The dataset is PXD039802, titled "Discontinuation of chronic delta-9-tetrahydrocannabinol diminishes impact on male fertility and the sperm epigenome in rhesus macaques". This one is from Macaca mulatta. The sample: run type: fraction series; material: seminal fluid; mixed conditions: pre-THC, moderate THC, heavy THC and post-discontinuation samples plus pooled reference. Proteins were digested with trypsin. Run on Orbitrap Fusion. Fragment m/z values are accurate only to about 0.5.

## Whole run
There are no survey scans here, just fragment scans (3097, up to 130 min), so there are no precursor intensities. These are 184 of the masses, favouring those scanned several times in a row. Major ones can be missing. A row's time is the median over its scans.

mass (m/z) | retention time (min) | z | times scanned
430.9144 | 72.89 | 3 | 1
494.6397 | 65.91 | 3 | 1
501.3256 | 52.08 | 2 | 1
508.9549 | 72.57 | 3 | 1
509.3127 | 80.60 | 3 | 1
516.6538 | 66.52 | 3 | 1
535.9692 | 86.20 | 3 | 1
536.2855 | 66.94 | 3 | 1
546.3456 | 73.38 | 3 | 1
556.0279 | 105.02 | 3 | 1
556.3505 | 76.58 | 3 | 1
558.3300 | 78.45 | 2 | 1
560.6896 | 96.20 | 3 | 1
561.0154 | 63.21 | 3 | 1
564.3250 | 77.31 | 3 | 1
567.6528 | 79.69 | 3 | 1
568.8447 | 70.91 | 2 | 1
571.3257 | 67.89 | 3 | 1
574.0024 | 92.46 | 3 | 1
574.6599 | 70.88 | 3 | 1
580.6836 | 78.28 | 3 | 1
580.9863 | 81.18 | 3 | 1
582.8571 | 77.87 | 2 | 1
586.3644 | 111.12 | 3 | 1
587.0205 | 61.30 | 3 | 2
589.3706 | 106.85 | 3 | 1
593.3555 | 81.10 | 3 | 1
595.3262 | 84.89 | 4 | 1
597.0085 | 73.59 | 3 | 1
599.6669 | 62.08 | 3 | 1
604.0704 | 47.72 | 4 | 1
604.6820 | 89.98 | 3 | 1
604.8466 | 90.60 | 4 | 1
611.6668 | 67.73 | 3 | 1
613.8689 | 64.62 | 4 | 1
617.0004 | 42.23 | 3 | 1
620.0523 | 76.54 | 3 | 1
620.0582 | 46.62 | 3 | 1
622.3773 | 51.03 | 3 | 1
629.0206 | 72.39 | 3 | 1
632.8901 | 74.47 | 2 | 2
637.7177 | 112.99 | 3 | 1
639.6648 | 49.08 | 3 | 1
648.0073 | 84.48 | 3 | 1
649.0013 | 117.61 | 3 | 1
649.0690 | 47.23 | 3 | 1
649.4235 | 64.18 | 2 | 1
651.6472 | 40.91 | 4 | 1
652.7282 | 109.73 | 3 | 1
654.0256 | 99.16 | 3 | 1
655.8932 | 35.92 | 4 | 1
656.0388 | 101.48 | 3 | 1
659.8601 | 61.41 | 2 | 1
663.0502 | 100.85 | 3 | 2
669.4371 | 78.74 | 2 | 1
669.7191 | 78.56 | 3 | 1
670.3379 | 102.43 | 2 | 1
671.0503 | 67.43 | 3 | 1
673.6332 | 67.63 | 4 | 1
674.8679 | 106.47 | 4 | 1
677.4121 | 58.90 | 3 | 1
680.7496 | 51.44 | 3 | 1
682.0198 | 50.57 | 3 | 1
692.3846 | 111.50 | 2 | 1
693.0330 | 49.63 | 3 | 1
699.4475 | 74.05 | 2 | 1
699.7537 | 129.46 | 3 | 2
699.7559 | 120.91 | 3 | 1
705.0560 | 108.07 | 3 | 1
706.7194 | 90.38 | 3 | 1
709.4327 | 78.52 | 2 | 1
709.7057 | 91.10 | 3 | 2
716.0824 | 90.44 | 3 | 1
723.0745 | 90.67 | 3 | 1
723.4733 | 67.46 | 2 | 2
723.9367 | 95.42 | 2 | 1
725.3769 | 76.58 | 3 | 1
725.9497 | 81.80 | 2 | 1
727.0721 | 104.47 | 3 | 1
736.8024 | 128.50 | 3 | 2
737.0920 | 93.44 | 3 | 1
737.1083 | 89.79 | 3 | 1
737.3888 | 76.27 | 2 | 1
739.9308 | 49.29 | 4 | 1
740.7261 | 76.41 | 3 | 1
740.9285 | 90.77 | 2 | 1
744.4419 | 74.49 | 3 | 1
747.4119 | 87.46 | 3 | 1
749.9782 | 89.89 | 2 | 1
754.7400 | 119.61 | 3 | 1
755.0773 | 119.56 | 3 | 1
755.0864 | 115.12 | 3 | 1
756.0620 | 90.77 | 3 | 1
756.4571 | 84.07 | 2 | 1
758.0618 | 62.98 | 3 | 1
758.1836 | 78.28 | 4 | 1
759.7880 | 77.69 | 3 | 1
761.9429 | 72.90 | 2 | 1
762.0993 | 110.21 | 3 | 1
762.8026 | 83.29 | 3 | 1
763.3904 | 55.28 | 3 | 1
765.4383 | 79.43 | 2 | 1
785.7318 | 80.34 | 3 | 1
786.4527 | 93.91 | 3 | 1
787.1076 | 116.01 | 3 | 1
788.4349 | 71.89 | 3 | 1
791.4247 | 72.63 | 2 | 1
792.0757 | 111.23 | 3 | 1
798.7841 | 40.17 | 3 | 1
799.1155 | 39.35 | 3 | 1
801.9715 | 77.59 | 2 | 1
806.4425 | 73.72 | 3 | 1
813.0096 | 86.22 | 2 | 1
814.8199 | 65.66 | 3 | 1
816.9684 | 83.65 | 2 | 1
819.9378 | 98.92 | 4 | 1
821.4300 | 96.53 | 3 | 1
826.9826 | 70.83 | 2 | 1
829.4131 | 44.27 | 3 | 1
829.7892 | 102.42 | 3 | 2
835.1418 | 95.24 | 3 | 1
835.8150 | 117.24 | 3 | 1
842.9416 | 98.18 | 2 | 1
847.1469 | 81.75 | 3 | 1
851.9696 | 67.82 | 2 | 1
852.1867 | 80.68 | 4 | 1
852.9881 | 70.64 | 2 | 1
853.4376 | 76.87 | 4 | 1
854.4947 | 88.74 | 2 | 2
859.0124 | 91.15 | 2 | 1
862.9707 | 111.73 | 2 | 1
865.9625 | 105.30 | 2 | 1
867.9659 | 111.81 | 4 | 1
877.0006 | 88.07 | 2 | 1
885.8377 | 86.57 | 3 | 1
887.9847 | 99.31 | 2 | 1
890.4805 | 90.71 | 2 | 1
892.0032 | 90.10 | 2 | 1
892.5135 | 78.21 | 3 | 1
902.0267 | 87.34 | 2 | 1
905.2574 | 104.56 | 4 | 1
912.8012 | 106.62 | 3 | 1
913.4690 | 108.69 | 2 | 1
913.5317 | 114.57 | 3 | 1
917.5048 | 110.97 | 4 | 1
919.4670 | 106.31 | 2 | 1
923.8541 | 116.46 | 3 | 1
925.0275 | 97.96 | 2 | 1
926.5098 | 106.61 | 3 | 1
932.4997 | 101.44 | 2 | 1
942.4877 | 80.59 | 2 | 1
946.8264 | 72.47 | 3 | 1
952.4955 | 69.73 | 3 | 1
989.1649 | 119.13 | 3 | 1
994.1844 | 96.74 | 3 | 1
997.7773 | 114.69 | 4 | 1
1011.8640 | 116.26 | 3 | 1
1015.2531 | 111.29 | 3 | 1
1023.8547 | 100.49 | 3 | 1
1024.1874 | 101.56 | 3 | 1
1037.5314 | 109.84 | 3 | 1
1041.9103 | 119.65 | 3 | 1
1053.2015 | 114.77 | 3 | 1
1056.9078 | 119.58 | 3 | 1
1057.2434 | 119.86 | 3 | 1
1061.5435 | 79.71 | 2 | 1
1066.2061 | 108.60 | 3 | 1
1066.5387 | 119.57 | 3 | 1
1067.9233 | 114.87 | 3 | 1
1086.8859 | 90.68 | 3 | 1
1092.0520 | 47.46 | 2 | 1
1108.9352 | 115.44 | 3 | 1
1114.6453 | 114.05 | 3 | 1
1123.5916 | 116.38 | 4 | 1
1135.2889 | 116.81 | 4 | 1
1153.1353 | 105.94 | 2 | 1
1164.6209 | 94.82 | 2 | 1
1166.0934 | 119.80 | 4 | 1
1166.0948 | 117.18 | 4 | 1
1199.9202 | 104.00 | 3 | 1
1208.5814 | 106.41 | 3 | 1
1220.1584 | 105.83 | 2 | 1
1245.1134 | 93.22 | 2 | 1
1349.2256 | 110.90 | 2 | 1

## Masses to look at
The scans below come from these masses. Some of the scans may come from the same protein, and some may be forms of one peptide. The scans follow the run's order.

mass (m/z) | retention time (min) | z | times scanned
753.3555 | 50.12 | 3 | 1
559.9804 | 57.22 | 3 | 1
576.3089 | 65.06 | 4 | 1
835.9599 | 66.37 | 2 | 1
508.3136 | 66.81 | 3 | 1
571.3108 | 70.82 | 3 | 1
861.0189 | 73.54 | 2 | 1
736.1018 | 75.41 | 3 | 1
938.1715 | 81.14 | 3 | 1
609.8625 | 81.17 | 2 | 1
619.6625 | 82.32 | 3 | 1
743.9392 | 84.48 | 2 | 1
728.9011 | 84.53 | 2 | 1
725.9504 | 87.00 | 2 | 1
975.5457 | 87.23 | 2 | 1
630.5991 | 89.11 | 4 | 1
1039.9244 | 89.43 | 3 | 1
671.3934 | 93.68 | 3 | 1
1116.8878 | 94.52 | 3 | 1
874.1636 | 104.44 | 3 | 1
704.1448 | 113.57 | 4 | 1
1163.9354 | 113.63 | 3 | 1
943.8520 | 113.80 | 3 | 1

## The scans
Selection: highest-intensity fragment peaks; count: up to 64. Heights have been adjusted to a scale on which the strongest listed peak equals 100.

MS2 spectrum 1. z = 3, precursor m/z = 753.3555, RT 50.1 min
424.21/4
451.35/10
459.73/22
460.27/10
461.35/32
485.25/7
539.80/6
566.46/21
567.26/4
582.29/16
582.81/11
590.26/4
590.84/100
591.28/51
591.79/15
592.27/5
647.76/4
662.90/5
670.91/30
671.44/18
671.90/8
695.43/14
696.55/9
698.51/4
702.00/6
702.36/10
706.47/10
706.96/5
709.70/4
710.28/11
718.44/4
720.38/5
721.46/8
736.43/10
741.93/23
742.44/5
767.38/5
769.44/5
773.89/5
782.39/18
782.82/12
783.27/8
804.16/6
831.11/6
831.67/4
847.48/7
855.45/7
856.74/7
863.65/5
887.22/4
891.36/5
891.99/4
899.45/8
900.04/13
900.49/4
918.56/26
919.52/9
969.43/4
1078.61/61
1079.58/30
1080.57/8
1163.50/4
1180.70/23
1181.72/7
Fragment matches:
ion	m/z
y7++	590.84
b7	1078.61
b2	461.35
y8++	670.91
b7 iso1	1079.58
b6	918.56
y7	1180.70
y2	566.46
b11++	782.39
y3	695.43
b10++	702.36
y9++	706.47
y1	451.35
b6 iso1	919.52
y12++	899.45
y7 iso1	1181.72
b5	847.48
y4	855.45
b7++	539.80
b4	718.44
Proposed sequence: (+304.21)-GVPC(+57.02)EAC(+57.02)PNNC(+57.02)EDK(+304.21) [99%]
From: Cysteine-rich secretory protein 1 (CRISP1, Q9XSD3)

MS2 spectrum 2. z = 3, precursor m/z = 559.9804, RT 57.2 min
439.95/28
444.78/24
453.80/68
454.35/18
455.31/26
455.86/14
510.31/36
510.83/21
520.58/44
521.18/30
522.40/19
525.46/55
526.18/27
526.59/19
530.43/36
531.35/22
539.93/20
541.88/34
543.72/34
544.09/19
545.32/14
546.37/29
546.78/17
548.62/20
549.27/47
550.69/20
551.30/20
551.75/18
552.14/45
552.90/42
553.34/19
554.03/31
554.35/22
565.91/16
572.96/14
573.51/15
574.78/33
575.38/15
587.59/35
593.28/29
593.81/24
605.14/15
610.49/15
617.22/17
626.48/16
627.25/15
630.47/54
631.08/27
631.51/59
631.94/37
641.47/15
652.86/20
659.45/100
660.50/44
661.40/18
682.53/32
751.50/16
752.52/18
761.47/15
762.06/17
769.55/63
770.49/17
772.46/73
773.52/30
Fragment matches:
ion	m/z
y5	659.45
y6	772.46
b5++	453.80
b4	769.55
y5 iso1	660.50
b8++	631.94
b6++	510.31
y4	530.43
b3	682.53
y6 iso1	773.52
y10++	631.08
y7++	455.31
b4 iso1	770.49
b4-H2O	751.50
Proposed sequence: (+304.21)-LTYSHLENIQR [99%]
From: Alpha-1-antitrypsin (LOC701220, A0A5F8ANV5)

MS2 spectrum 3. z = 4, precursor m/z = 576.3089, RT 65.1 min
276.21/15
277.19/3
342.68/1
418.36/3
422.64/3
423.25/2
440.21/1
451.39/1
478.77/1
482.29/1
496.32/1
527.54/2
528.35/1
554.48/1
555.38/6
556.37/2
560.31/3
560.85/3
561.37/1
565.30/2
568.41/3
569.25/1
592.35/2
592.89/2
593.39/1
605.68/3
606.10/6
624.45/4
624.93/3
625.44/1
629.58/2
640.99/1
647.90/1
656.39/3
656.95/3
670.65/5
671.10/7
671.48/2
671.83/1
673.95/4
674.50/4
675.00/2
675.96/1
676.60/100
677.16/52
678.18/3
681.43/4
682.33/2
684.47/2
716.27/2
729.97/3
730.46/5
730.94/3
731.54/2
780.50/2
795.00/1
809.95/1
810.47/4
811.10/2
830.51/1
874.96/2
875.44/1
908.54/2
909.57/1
Fragment matches:
ion	m/z
b14+++	676.60
y2	276.21
b2	555.38
b7++	624.45
b8++	673.95
b6++	560.31
y12++	729.97
b1	418.36
b2 iso1	556.37
y10++	592.35
b3	684.47
Proposed sequence: (+304.21)-IHEC(+57.02)FQQVLQARPDTR [99%]
From: Alpha-1-antitrypsin (LOC701220, A0A5F8ANV5)

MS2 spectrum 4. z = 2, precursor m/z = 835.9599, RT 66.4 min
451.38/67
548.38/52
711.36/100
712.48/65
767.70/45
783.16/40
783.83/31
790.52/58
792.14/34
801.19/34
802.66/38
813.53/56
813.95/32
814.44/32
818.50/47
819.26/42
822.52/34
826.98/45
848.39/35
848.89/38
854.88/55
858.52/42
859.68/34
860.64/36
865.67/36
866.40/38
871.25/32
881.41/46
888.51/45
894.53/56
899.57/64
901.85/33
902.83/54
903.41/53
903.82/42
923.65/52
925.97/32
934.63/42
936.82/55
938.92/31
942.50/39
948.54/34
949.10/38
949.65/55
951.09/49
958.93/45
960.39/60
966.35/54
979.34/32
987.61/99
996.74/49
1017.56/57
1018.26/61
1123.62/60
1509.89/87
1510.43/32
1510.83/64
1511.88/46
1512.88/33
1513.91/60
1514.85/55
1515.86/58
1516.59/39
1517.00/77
Fragment matches:
ion	m/z
b4	711.36
y1	451.38
y3	712.48
y6	1123.62
y4	813.53
b3	548.38
parent-H2O++	826.98
b5	858.52
Proposed sequence: (+304.21)-GSVYFTC(+57.02)TK(+304.21) [90%]
From: Epididymal sperm-binding protein 1 (ELSPBP1, D1YSI4)

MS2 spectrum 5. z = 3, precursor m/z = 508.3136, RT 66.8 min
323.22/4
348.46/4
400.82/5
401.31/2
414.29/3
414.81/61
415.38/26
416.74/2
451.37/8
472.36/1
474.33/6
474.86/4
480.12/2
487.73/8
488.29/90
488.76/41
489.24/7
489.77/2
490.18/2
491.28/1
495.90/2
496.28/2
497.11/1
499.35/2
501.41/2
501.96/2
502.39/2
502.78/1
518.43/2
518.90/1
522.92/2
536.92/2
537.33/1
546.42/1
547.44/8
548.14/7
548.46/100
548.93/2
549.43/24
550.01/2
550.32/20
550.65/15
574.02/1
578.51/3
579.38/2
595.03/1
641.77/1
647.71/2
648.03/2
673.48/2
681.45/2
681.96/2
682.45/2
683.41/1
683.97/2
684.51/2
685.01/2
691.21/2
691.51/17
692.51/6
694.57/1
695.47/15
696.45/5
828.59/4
Fragment matches:
ion	m/z
y2	548.46
b6++	488.29
b5++	414.81
b4	691.51
y3	695.47
y1	451.37
b4 iso1	692.51
y3 iso1	696.45
b5	828.59
b3	578.51
y4++	416.74
Proposed sequence: (+304.21)-SVSLHFPK(+304.21) [98%]
From: Alpha-1-antitrypsin (LOC701220, A0A5F8ANV5)

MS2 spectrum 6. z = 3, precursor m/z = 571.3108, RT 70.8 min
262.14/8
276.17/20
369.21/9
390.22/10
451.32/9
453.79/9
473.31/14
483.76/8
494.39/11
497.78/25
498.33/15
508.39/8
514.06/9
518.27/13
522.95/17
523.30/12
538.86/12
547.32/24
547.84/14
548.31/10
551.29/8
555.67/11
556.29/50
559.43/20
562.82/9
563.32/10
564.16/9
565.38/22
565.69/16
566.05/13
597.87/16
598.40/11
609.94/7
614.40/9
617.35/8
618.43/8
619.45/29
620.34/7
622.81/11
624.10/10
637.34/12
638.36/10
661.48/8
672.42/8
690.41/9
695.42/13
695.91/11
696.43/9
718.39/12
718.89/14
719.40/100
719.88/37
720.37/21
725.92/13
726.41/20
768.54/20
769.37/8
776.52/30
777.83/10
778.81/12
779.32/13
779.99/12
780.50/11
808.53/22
Fragment matches:
ion	m/z
b3-H2O	719.40
y6	619.45
b6++	497.78
b7++	547.32
b8++	597.87
b11++	725.92
y5	518.27
y7	718.39
y4	390.22
b10++	690.41
y2	262.14
Proposed sequence: (+304.21)-M(+15.99)WVTGVVTQGASR [99%]
From: Lactadherin isoform a (MFGE8, G7MYS0)

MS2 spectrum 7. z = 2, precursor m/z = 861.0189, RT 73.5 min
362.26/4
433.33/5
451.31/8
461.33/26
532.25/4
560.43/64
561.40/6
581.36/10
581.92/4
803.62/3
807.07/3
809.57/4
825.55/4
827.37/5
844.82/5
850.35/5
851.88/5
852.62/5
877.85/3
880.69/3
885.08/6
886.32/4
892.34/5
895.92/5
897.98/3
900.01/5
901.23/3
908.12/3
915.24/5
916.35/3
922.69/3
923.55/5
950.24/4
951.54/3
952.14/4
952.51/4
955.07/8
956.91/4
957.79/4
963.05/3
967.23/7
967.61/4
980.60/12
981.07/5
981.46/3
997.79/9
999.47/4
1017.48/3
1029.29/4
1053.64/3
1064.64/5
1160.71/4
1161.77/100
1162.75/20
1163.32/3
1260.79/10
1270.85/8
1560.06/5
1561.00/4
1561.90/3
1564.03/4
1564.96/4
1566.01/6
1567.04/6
Fragment matches:
ion	m/z
y8	1161.77
b3	560.43
b2	461.33
y8 iso1	1162.75
y9	1260.79
y8++	581.36
b10	1270.85
y1	451.31
b3 iso1	561.40
y7	1064.64
b1	362.26
y6	967.61
y4	809.57
b6	825.55
Proposed sequence: (+304.21)-GVVPPASNMLK(+304.21) [99%]
From: Cysteine-rich secretory protein 1 (CRISP1, Q9XSD3)

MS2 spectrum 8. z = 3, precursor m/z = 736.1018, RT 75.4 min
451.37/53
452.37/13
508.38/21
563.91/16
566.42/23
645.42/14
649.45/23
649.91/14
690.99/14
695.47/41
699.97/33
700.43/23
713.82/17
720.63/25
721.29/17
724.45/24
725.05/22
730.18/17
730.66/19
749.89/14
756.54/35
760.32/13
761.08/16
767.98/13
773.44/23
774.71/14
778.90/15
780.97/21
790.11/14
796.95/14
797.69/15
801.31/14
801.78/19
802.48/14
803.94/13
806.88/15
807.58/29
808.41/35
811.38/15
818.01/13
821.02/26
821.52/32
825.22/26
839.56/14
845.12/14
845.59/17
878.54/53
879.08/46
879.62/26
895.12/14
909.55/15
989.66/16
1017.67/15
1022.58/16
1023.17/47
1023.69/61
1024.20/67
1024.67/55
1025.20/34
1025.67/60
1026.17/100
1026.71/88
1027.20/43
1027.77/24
Fragment matches:
ion	m/z
y6	1023.69
y1	451.37
b10++	878.54
y3	695.47
b8++	756.54
y4	808.41
b7++	699.97
b9++	821.02
y2	566.42
b6++	649.45
b4++	563.91
y5	909.55
y10++	895.12
y1 iso1	452.37
Proposed sequence: (+304.21)-LK(+304.21)EFGNTLEDK(+304.21) [99%]
From: Apolipoprotein C-I, basic form (APOC1B, H9FNA4)

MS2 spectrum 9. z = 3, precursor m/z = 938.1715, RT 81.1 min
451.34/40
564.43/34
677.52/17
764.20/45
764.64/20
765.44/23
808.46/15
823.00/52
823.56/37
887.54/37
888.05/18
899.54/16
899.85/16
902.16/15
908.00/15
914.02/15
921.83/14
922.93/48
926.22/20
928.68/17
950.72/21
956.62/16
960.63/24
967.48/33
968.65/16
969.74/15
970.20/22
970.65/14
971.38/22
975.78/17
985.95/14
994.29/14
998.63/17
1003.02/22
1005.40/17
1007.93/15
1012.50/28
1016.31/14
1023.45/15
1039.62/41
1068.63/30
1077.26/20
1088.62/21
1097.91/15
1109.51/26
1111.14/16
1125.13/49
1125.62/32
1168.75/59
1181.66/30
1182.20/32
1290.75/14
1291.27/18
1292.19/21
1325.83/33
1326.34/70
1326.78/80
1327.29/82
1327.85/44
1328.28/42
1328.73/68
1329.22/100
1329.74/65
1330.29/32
Fragment matches:
ion	m/z
y7	1168.75
b10++	823.00
b15++	1125.13
b12++ or y10++	922.93
y6	1039.62
y1	451.34
b11++	887.54
y2	564.43
b16++	1181.66
b14++	1068.63
b13++	1003.02
y13++	1088.62
y3	677.52
y4	808.46
Proposed sequence: (+304.21)-GFGAC(+57.02)TAQK(+304.21)DEAC(+57.02)MLLK(+304.21) [99%]
From: Prostate and testis expressed 3 (PATE3, A0A5F8A9N5)

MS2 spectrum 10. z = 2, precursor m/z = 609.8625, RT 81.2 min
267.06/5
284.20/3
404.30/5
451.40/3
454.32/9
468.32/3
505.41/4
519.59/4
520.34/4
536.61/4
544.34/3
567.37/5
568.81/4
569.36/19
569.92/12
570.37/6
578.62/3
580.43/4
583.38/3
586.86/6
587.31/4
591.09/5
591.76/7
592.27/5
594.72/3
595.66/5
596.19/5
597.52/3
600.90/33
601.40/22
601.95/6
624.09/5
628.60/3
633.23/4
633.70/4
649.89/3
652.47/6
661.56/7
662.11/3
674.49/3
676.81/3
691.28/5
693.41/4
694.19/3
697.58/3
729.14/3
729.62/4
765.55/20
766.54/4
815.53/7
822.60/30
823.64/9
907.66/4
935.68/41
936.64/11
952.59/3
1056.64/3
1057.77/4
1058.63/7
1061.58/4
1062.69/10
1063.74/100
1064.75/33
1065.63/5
Fragment matches:
ion	m/z
b7	1063.74
b6	935.68
b7 iso1	1064.75
parent-H2O++	600.90
b5	822.60
b4	765.55
b6 iso1	936.64
b5 iso1	823.64
y4	454.32
y7	815.53
b3	652.47
y5	567.37
b1	404.30
a6	907.66
b4 iso1	766.54
b2	505.41
y2	284.20
Proposed sequence: (+304.21)-VTFLGLQH [99%]
From: Lactadherin isoform a (MFGE8, G7MYS0)

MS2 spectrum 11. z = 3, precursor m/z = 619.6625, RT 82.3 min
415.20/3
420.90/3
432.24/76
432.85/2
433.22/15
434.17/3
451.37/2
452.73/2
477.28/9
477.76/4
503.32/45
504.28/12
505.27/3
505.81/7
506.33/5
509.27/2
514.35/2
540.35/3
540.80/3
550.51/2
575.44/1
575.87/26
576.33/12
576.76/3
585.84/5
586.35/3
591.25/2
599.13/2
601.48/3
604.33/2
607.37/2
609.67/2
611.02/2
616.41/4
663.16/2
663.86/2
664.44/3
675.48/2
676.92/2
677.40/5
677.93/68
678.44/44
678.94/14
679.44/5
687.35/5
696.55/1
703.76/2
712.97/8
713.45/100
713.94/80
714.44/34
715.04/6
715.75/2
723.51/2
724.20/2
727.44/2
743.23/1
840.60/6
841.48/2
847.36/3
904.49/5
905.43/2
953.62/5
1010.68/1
Fragment matches:
ion	m/z
b11++	713.45
y3	432.24
b10++	677.93
y4	503.32
y4 iso1	504.28
b2	477.28
b5	840.60
y8	904.49
b8++	585.84
b6	953.62
y6	687.35
y5	616.41
y7	847.36
y8 iso1	905.43
b4	727.44
y8++	452.73
b5 iso1	841.48
Proposed sequence: (+304.21)-ATSYLIGC(+57.02)AIAPC(+57.02)R [99%]
From: Cysteine-rich secretory protein 1 (CRISP1, Q9XSD3)

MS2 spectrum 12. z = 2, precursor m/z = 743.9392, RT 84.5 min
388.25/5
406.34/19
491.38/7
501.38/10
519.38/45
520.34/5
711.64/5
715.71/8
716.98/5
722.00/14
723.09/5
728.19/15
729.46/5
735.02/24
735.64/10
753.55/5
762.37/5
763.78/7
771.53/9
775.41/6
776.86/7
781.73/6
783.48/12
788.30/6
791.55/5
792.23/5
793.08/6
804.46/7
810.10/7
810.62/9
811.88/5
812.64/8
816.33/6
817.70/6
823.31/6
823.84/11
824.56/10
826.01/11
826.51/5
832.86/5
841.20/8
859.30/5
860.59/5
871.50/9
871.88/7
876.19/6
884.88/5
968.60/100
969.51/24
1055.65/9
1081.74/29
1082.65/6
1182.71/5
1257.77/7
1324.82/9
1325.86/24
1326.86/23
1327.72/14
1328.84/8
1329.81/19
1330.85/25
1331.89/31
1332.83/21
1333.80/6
Fragment matches:
ion	m/z
y9	968.60
b2	519.38
y10	1081.74
y9 iso1	969.51
parent-H2O++	735.02
b1	406.34
b2-H2O	501.38
b7	1055.65
y8	871.50
a2	491.38
y10 iso1	1082.65
b2 iso1	520.34
Proposed sequence: (+304.21)-TLPPGWVSLGR [98%]
From: Tripeptidyl-peptidase 1 (TPP1, F7BXH4)

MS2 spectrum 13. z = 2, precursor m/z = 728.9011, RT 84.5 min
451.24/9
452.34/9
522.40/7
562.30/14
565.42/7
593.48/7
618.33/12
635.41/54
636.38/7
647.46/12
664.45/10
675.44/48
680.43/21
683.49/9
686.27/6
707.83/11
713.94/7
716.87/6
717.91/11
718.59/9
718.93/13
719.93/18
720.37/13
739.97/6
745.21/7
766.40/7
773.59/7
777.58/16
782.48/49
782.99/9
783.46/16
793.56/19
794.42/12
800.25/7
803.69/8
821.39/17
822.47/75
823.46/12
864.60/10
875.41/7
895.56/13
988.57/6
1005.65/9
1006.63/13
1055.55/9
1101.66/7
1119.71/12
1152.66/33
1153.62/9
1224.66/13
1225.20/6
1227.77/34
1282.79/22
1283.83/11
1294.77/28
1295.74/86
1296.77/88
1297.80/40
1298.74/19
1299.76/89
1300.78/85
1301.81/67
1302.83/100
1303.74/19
Fragment matches:
ion	m/z
b4	822.47
y5	635.41
y6	782.48
b3	675.44
b8	1282.79
parent-H2O++	719.93
b2	562.30
b6	1006.63
y7	895.56
b7	1119.71
b4 iso1	823.46
y5-NH3	618.33
a3	647.46
b8 iso1	1283.83
y3	451.24
y8	1055.55
y5 iso1	636.38
b7-H2O	1101.66
b6-H2O	988.57
Proposed sequence: (+304.21)-PC(+57.02)IFPSIYR [99%]
From: Epididymal sperm-binding protein 1 (ELSPBP1, D1YSI4)

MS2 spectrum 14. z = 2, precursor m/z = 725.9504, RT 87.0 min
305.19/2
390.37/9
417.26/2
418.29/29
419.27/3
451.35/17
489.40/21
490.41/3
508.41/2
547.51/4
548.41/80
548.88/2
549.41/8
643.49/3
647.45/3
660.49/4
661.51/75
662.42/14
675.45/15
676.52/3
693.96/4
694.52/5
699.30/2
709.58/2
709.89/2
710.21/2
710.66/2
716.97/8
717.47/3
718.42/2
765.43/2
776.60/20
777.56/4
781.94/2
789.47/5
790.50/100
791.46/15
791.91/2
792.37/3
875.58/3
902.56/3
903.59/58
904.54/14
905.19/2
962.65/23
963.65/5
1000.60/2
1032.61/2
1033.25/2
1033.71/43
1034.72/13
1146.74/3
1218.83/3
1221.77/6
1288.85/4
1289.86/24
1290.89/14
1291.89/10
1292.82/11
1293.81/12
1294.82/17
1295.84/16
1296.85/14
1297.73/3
Fragment matches:
ion	m/z
b4	790.50
y2	548.41
y3	661.51
b5	903.59
y6	1033.71
b1	418.29
y5	962.65
b2	489.40
y4	776.60
y1	451.35
b3	675.45
b4 iso1	791.46
b5 iso1	904.54
y3 iso1	662.42
y6 iso1	1034.72
a1	390.37
parent-H2O++	716.97
y5 iso1	963.65
y4 iso1	777.56
a5	875.58
y3-H2O	643.49
b2 iso1	490.41
a3	647.45
b3 iso1	676.52
b1 iso1	419.27
b6	1000.60
Proposed sequence: (+304.21)-IAWDLPK(+304.21) [99%]
From: Polypeptide N-acetylgalactosaminyltransferase (GALNT10, F7BKN0)

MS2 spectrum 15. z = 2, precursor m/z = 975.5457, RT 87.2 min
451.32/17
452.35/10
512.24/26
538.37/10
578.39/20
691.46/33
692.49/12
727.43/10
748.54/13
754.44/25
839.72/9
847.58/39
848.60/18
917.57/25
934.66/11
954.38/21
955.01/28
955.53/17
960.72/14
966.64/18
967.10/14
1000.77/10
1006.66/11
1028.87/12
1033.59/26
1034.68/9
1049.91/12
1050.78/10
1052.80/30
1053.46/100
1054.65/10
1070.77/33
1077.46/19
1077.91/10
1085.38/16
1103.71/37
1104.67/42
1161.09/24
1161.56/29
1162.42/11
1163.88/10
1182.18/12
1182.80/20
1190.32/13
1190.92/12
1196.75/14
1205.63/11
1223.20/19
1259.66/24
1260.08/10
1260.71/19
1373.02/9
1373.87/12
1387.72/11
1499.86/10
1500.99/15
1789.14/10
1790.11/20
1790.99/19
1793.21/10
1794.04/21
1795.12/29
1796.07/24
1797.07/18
Fragment matches:
ion	m/z
b6	847.58
y6	1103.71
b4	691.46
b7	1033.59
y4	754.44
y5	917.57
y8	1259.66
b3	578.39
parent-H2O++	966.64
b6 iso1	848.60
y1 or a2	451.32
b8	1196.75
b5	748.54
b4 iso1	692.49
b11	1499.86
y2	538.37
b7 iso1	1034.68
Proposed sequence: (+304.21)-SSVIGVWYSESK(+304.21) [99%]
From: Cysteine-rich secretory protein 1 (CRISP1, Q9XSD3)

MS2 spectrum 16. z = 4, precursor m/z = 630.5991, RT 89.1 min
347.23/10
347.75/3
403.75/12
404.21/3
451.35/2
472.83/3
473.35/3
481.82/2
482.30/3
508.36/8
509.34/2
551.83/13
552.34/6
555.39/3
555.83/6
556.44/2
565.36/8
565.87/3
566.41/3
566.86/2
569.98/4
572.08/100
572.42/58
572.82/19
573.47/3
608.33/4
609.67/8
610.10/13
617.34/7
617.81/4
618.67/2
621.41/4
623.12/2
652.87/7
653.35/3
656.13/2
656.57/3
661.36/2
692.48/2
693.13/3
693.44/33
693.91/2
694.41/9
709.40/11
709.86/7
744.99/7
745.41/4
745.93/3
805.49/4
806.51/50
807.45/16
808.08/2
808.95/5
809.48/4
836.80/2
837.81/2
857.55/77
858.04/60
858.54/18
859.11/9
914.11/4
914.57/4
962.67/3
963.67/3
Fragment matches:
ion	m/z
y16+++	572.08
y16++	857.55
b4	806.51
b3	693.44
b4 iso1	807.45
y17+++	610.10
b7++	551.83
b4++	403.75
y13++	709.40
b3++	347.23
b2	565.36
y4	482.30
Proposed sequence: (+304.21)-PYQLPQALAPHVDFVGGLHR [90%]
From: Tripeptidyl-peptidase 1 (TPP1, F7BXH4)

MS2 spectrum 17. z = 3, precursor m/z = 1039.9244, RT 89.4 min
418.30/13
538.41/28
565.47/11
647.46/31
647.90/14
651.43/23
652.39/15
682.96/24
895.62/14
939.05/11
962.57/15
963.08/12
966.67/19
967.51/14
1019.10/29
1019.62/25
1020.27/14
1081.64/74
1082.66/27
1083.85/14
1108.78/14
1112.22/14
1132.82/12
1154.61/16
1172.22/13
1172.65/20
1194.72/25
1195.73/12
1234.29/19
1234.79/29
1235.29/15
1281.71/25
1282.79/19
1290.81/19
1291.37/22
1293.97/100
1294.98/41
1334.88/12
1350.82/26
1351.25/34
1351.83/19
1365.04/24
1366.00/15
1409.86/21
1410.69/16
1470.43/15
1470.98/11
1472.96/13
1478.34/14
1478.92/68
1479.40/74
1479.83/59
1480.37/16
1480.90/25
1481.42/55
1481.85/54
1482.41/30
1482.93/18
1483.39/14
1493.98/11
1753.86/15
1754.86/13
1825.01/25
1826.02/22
Fragment matches:
ion	m/z
y6	1293.97
b7	1081.64
y6 iso1	1294.98
y6++	647.46
y14++	1019.10
y2	538.41
b7 iso1	1082.66
y20++	1350.82
b8	1194.72
b9	1281.71
b15	1825.01
y7	1365.04
y3	651.43
b15 iso1	1826.02
b11	1409.86
b6	966.67
b9 iso1	1282.79
b19++	1290.81
b11 iso1	1410.69
b14	1753.86
y13++	962.57
y7 iso1	1366.00
b5	895.62
y4	1083.85
y16++	1112.22
b6 iso1	967.51
b1	418.30
b14 iso1	1754.86
b8 iso1	1195.73
b2	565.47
y8	1493.98
Proposed sequence: (+304.21)-IFSNEADLSGASQEAPLK(+304.21)LSK(+304.21) [99%]
From: Alpha-1-antitrypsin (LOC701220, A0A5F8ANV5)

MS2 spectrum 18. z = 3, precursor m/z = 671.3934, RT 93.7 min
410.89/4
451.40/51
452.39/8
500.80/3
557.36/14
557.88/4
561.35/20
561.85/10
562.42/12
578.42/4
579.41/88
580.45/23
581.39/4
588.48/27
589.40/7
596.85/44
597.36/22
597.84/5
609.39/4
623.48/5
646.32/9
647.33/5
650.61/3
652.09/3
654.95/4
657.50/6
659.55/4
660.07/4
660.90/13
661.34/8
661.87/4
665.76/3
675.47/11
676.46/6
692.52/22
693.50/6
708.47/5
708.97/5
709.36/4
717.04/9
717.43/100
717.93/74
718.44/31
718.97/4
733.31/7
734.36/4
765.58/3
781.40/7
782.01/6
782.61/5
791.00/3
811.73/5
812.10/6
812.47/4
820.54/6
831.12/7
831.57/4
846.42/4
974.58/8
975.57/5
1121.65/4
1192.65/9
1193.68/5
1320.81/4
Fragment matches:
ion	m/z
b11++	717.43
y2	579.41
y1	451.40
b9++	596.85
b3	588.48
y2 iso1	580.45
y3	692.52
b8++ or y2-H2O	561.35
b4	675.47
b9	1192.65
y1 iso1	452.39
b7	974.58
b3 iso1	589.40
y4	820.54
b4-H2O	657.50
y3 iso1	693.50
b4 iso1	676.46
b7 iso1	975.57
b9 iso1	1193.68
b11-H2O++	708.47
b10	1320.81
b8	1121.65
Proposed sequence: (+304.21)-GLISPSDFAQLQK(+304.21) [99%]
From: Diacylglycerol kinase (DGKA, A0A1D5Q1X3)

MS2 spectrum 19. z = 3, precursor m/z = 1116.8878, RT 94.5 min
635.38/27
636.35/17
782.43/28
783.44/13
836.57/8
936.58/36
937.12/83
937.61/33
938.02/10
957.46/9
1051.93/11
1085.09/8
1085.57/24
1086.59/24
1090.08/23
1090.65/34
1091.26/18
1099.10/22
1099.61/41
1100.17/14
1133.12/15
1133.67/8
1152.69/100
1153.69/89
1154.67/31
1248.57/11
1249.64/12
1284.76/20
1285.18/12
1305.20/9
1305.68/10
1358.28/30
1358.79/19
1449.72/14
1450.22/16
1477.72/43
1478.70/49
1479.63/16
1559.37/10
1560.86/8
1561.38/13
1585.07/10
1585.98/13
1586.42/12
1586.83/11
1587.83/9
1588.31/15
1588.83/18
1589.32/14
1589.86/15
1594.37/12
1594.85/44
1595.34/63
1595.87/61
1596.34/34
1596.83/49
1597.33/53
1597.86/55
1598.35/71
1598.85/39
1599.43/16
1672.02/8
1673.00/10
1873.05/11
Fragment matches:
ion	m/z
y9	1152.69
y9 iso1	1153.69
b10 iso1	1478.70
b10	1477.72
y13++	936.58
y6	782.43
y5	635.38
b6	1085.57
b14-H2O++	1090.08
b14++	1099.10
y6 iso1	783.44
b7	1248.57
y11 iso1	1673.00
b8	1305.68
y10	1585.07
y11++ or y19+++	836.57
y11	1672.02
Proposed sequence: (+304.21)-FC(+57.02)ETNEYGGN(+0.98)SLSK(+304.21)PC(+57.02)IFPSIYR [80%]; or (+304.21)-FC(+57.02)ETN(+0.98)EYGGNSLSK(+304.21)PC(+57.02)IFPSIYR [15%]
From: Epididymal sperm-binding protein 1 (ELSPBP1, D1YSI4)

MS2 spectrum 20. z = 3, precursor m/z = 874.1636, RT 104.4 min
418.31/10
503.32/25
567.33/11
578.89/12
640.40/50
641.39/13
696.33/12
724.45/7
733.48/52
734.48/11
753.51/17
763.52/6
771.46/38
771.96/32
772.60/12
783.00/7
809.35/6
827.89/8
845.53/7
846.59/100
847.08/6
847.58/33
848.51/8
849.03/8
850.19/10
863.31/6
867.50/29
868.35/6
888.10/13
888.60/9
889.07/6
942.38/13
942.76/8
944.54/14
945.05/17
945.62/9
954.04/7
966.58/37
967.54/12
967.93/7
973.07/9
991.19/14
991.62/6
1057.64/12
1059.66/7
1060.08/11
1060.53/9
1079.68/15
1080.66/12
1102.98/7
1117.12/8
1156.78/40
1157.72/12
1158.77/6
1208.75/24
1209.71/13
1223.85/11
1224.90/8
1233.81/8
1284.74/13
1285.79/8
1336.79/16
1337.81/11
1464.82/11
Fragment matches:
ion	m/z
b5	846.59
b4	733.48
y5	640.40
b8	1156.78
b11++	771.46
y8	966.58
y7	867.50
y4	503.32
y10	1208.75
y6	753.51
y11	1336.79
y9	1079.68
y16++	944.54
b15++	991.19
y15++	888.10
y5 iso1	641.39
y10 iso1	1209.71
b9	1284.74
b8 iso1	1157.72
b7	1057.64
y8 iso1	967.54
y9 iso1	1080.66
b8++	578.89
y11 iso1	1337.81
y12	1464.82
b19++	1223.85
b16++	1060.08
b4 iso1	734.48
b1	418.31
b12++	827.89
b17++	1117.12
b9 iso1	1285.79
y7 iso1	868.35
Proposed sequence: (+304.21)-LVTDLPNVQQEIVNIHNTLR [99%]
From: Cysteine-rich secretory protein 1 (CRISP1, Q9XSD3)

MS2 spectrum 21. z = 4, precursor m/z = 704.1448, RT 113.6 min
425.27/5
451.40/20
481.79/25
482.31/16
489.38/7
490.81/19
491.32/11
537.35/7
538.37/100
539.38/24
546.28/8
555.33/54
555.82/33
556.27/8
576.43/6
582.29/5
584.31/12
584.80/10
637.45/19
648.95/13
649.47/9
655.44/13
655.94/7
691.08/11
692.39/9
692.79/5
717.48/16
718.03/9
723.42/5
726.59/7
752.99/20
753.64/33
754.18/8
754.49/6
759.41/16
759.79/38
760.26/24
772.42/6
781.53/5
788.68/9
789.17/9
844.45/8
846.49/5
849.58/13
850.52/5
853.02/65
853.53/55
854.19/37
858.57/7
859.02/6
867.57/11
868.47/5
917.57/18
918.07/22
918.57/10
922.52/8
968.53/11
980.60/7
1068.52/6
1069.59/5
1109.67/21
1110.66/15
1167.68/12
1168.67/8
Fragment matches:
ion	m/z
y2	538.37
y13++	853.02
b8++	555.33
y2 iso1	539.38
b8	1109.67
b12++	752.99
y1	451.40
y3	637.45
y14++	917.57
b11++	717.48
b8 iso1	1110.66
b6-H2O	849.58
y9++	655.44
y10++	691.08
b6	867.57
b2	489.38
b7	980.60
b3	576.43
b13-H2O++	772.42
b4	723.42
b6-H2O iso1	850.52
b6 iso1	868.47
b13++	781.53
Proposed sequence: (+304.21)-ALSFGSLEPNLAGEMINQVSK(+304.21) [90%]
From: Adhesion G-protein coupled receptor G2 (EGK_20311, A0A8J8Y8Z3)

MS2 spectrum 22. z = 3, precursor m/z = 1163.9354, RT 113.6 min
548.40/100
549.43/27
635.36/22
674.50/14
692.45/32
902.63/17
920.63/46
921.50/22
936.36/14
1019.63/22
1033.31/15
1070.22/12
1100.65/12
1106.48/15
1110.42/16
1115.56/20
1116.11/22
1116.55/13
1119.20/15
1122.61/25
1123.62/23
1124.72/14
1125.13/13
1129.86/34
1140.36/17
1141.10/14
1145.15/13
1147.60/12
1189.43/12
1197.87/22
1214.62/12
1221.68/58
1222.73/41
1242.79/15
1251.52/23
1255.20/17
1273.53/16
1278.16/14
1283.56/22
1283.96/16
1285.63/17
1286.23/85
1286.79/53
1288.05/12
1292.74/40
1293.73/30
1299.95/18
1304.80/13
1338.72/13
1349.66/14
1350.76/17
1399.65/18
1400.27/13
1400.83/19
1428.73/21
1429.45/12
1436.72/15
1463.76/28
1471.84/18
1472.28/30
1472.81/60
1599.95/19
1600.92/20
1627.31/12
Fragment matches:
ion	m/z
y2	548.40
b8	1221.68
y6	920.63
b8 iso1	1222.73
b9	1292.74
y4	692.45
b9 iso1	1293.73
y2 iso1	549.43
b7	1122.61
y3	635.36
y7	1019.63
y6 iso1	921.50
b12 iso1	1600.92
b17++	1115.56
b12	1599.95
b24++	1471.84
b22++	1399.65
y13++	902.63
b20++	1285.63
b11	1436.72
y9-H2O	1242.79
b10	1349.66
y8	1147.60
Proposed sequence: (+304.21)-QGNFNAWVAGSYSNDQWLQVDLGSPK(+304.21) [99%]
From: Lactadherin isoform a (MFGE8, G7MYS0)

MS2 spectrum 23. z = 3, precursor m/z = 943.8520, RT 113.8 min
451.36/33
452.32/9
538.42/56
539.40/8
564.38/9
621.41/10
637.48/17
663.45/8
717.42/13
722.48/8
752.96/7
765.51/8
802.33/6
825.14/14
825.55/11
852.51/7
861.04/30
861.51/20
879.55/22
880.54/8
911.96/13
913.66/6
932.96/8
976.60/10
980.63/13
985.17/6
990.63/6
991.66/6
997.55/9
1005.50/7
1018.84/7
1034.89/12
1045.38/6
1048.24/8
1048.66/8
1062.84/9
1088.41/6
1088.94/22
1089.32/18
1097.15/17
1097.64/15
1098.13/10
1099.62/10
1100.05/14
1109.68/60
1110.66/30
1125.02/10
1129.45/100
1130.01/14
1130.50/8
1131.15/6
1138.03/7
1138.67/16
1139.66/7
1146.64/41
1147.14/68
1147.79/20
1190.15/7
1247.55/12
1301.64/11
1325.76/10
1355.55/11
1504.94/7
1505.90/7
Relative to scan 21, this peptide measures about 15.98 Da heavier. Recurring here: scan 21's b7, b8, b11++, b12++, y1, y2 and y3. Moved by the same mass, divided by the ion's charge: scan 21's y9++ to 663.45, y13++ to 861.04.
Fragment matches:
ion	m/z
b8	1109.68
y2	538.42
b19++	1146.64
y1	451.36
y13++	861.04
b8 iso1	1110.66
y5	879.55
y3	637.48
b18++	1097.15
b11++	717.42
b7	980.63
y9	1325.76
y1 iso1	452.32
y5 iso1	880.54
y2 iso1	539.40
y9++	663.45
y4	765.51
b12	1504.94
b20++	1190.15
b12++	752.96
b12 iso1	1505.90
Proposed sequence: (+304.21)-ALSFGSLEPNLAGEM(+15.99)INQVSK(+304.21) [90%]
From: Adhesion G-protein coupled receptor G2 (EGK_20311, A0A8J8Y8Z3)

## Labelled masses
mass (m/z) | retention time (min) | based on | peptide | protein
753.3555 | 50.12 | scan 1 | (+304.21)-GVPC(+57.02)EAC(+57.02)PNNC(+57.02)EDK(+304.21) | CRISP1
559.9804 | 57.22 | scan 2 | (+304.21)-LTYSHLENIQR | Alpha-1-antitrypsin (A0A5F8ANV5)
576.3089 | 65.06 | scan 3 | (+304.21)-IHEC(+57.02)FQQVLQARPDTR | Alpha-1-antitrypsin (A0A5F8ANV5)
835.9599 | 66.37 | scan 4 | (+304.21)-GSVYFTC(+57.02)TK(+304.21) | ELSPBP1
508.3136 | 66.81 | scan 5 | (+304.21)-SVSLHFPK(+304.21) | Alpha-1-antitrypsin (A0A5F8ANV5)
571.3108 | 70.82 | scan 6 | (+304.21)-M(+15.99)WVTGVVTQGASR | MFGE8
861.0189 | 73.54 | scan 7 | (+304.21)-GVVPPASNMLK(+304.21) | CRISP1
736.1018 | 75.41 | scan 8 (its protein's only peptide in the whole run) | (+304.21)-LK(+304.21)EFGNTLEDK(+304.21) | APOC1B (rests on one peptide)
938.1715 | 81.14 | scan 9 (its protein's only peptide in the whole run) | (+304.21)-GFGAC(+57.02)TAQK(+304.21)DEAC(+57.02)MLLK(+304.21) | PATE3 (rests on one peptide)
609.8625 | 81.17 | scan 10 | (+304.21)-VTFLGLQH | MFGE8
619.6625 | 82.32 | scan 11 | (+304.21)-ATSYLIGC(+57.02)AIAPC(+57.02)R | CRISP1
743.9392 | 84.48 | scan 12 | (+304.21)-TLPPGWVSLGR | TPP1
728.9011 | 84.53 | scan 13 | (+304.21)-PC(+57.02)IFPSIYR | ELSPBP1
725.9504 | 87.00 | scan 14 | (+304.21)-IAWDLPK(+304.21) | GALNT10
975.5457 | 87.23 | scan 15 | (+304.21)-SSVIGVWYSESK(+304.21) | CRISP1
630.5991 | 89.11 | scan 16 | (+304.21)-PYQLPQALAPHVDFVGGLHR | TPP1
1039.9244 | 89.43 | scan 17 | (+304.21)-IFSNEADLSGASQEAPLK(+304.21)LSK(+304.21) | Alpha-1-antitrypsin (A0A5F8ANV5)
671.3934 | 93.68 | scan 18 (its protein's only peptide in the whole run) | (+304.21)-GLISPSDFAQLQK(+304.21) | DGKA (rests on one peptide)
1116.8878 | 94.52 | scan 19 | (+304.21)-FC(+57.02)ETNEYGGN(+0.98)SLSK(+304.21)PC(+57.02)IFPSIYR (site uncertain) | ELSPBP1
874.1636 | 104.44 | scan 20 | (+304.21)-LVTDLPNVQQEIVNIHNTLR | CRISP1
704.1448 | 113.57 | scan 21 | (+304.21)-ALSFGSLEPNLAGEMINQVSK(+304.21) | Adhesion G-protein coupled receptor G2 (A0A8J8Y8Z3)
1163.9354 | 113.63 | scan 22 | (+304.21)-QGNFNAWVAGSYSNDQWLQVDLGSPK(+304.21) | MFGE8
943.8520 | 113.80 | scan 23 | (+304.21)-ALSFGSLEPNLAGEM(+15.99)INQVSK(+304.21) | Adhesion G-protein coupled receptor G2 (A0A8J8Y8Z3)

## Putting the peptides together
- Scans 1, 7, 11, 15 and 20: 5 peptides of Cysteine-rich secretory protein 1 (CRISP1, Q9XSD3). These scans cover residues 33-52, 54-64, 113-124, 149-162 and 192-205 of its 249 residues.
- Scans 2, 3, 5 and 17: 4 peptides of Alpha-1-antitrypsin (LOC701220, A0A5F8ANV5). These scans cover residues 119-134, 292-302, 308-315 and 336-356 of its 419 residues.
- Scans 4, 13 and 19: 3 peptides of Epididymal sperm-binding protein 1 (ELSPBP1, D1YSI4). These scans cover residues 37-45 and 114-136 of its 223 residues.
- Scans 6, 10 and 22: 3 peptides of Lactadherin isoform a (MFGE8, G7MYS0). These scans cover residues 93-100, 136-148 and 272-297 of its 387 residues.
- Scans 12 and 16: 2 peptides of Tripeptidyl-peptidase 1 (TPP1, F7BXH4). These scans cover residues 39-49 and 165-184 of its 572 residues.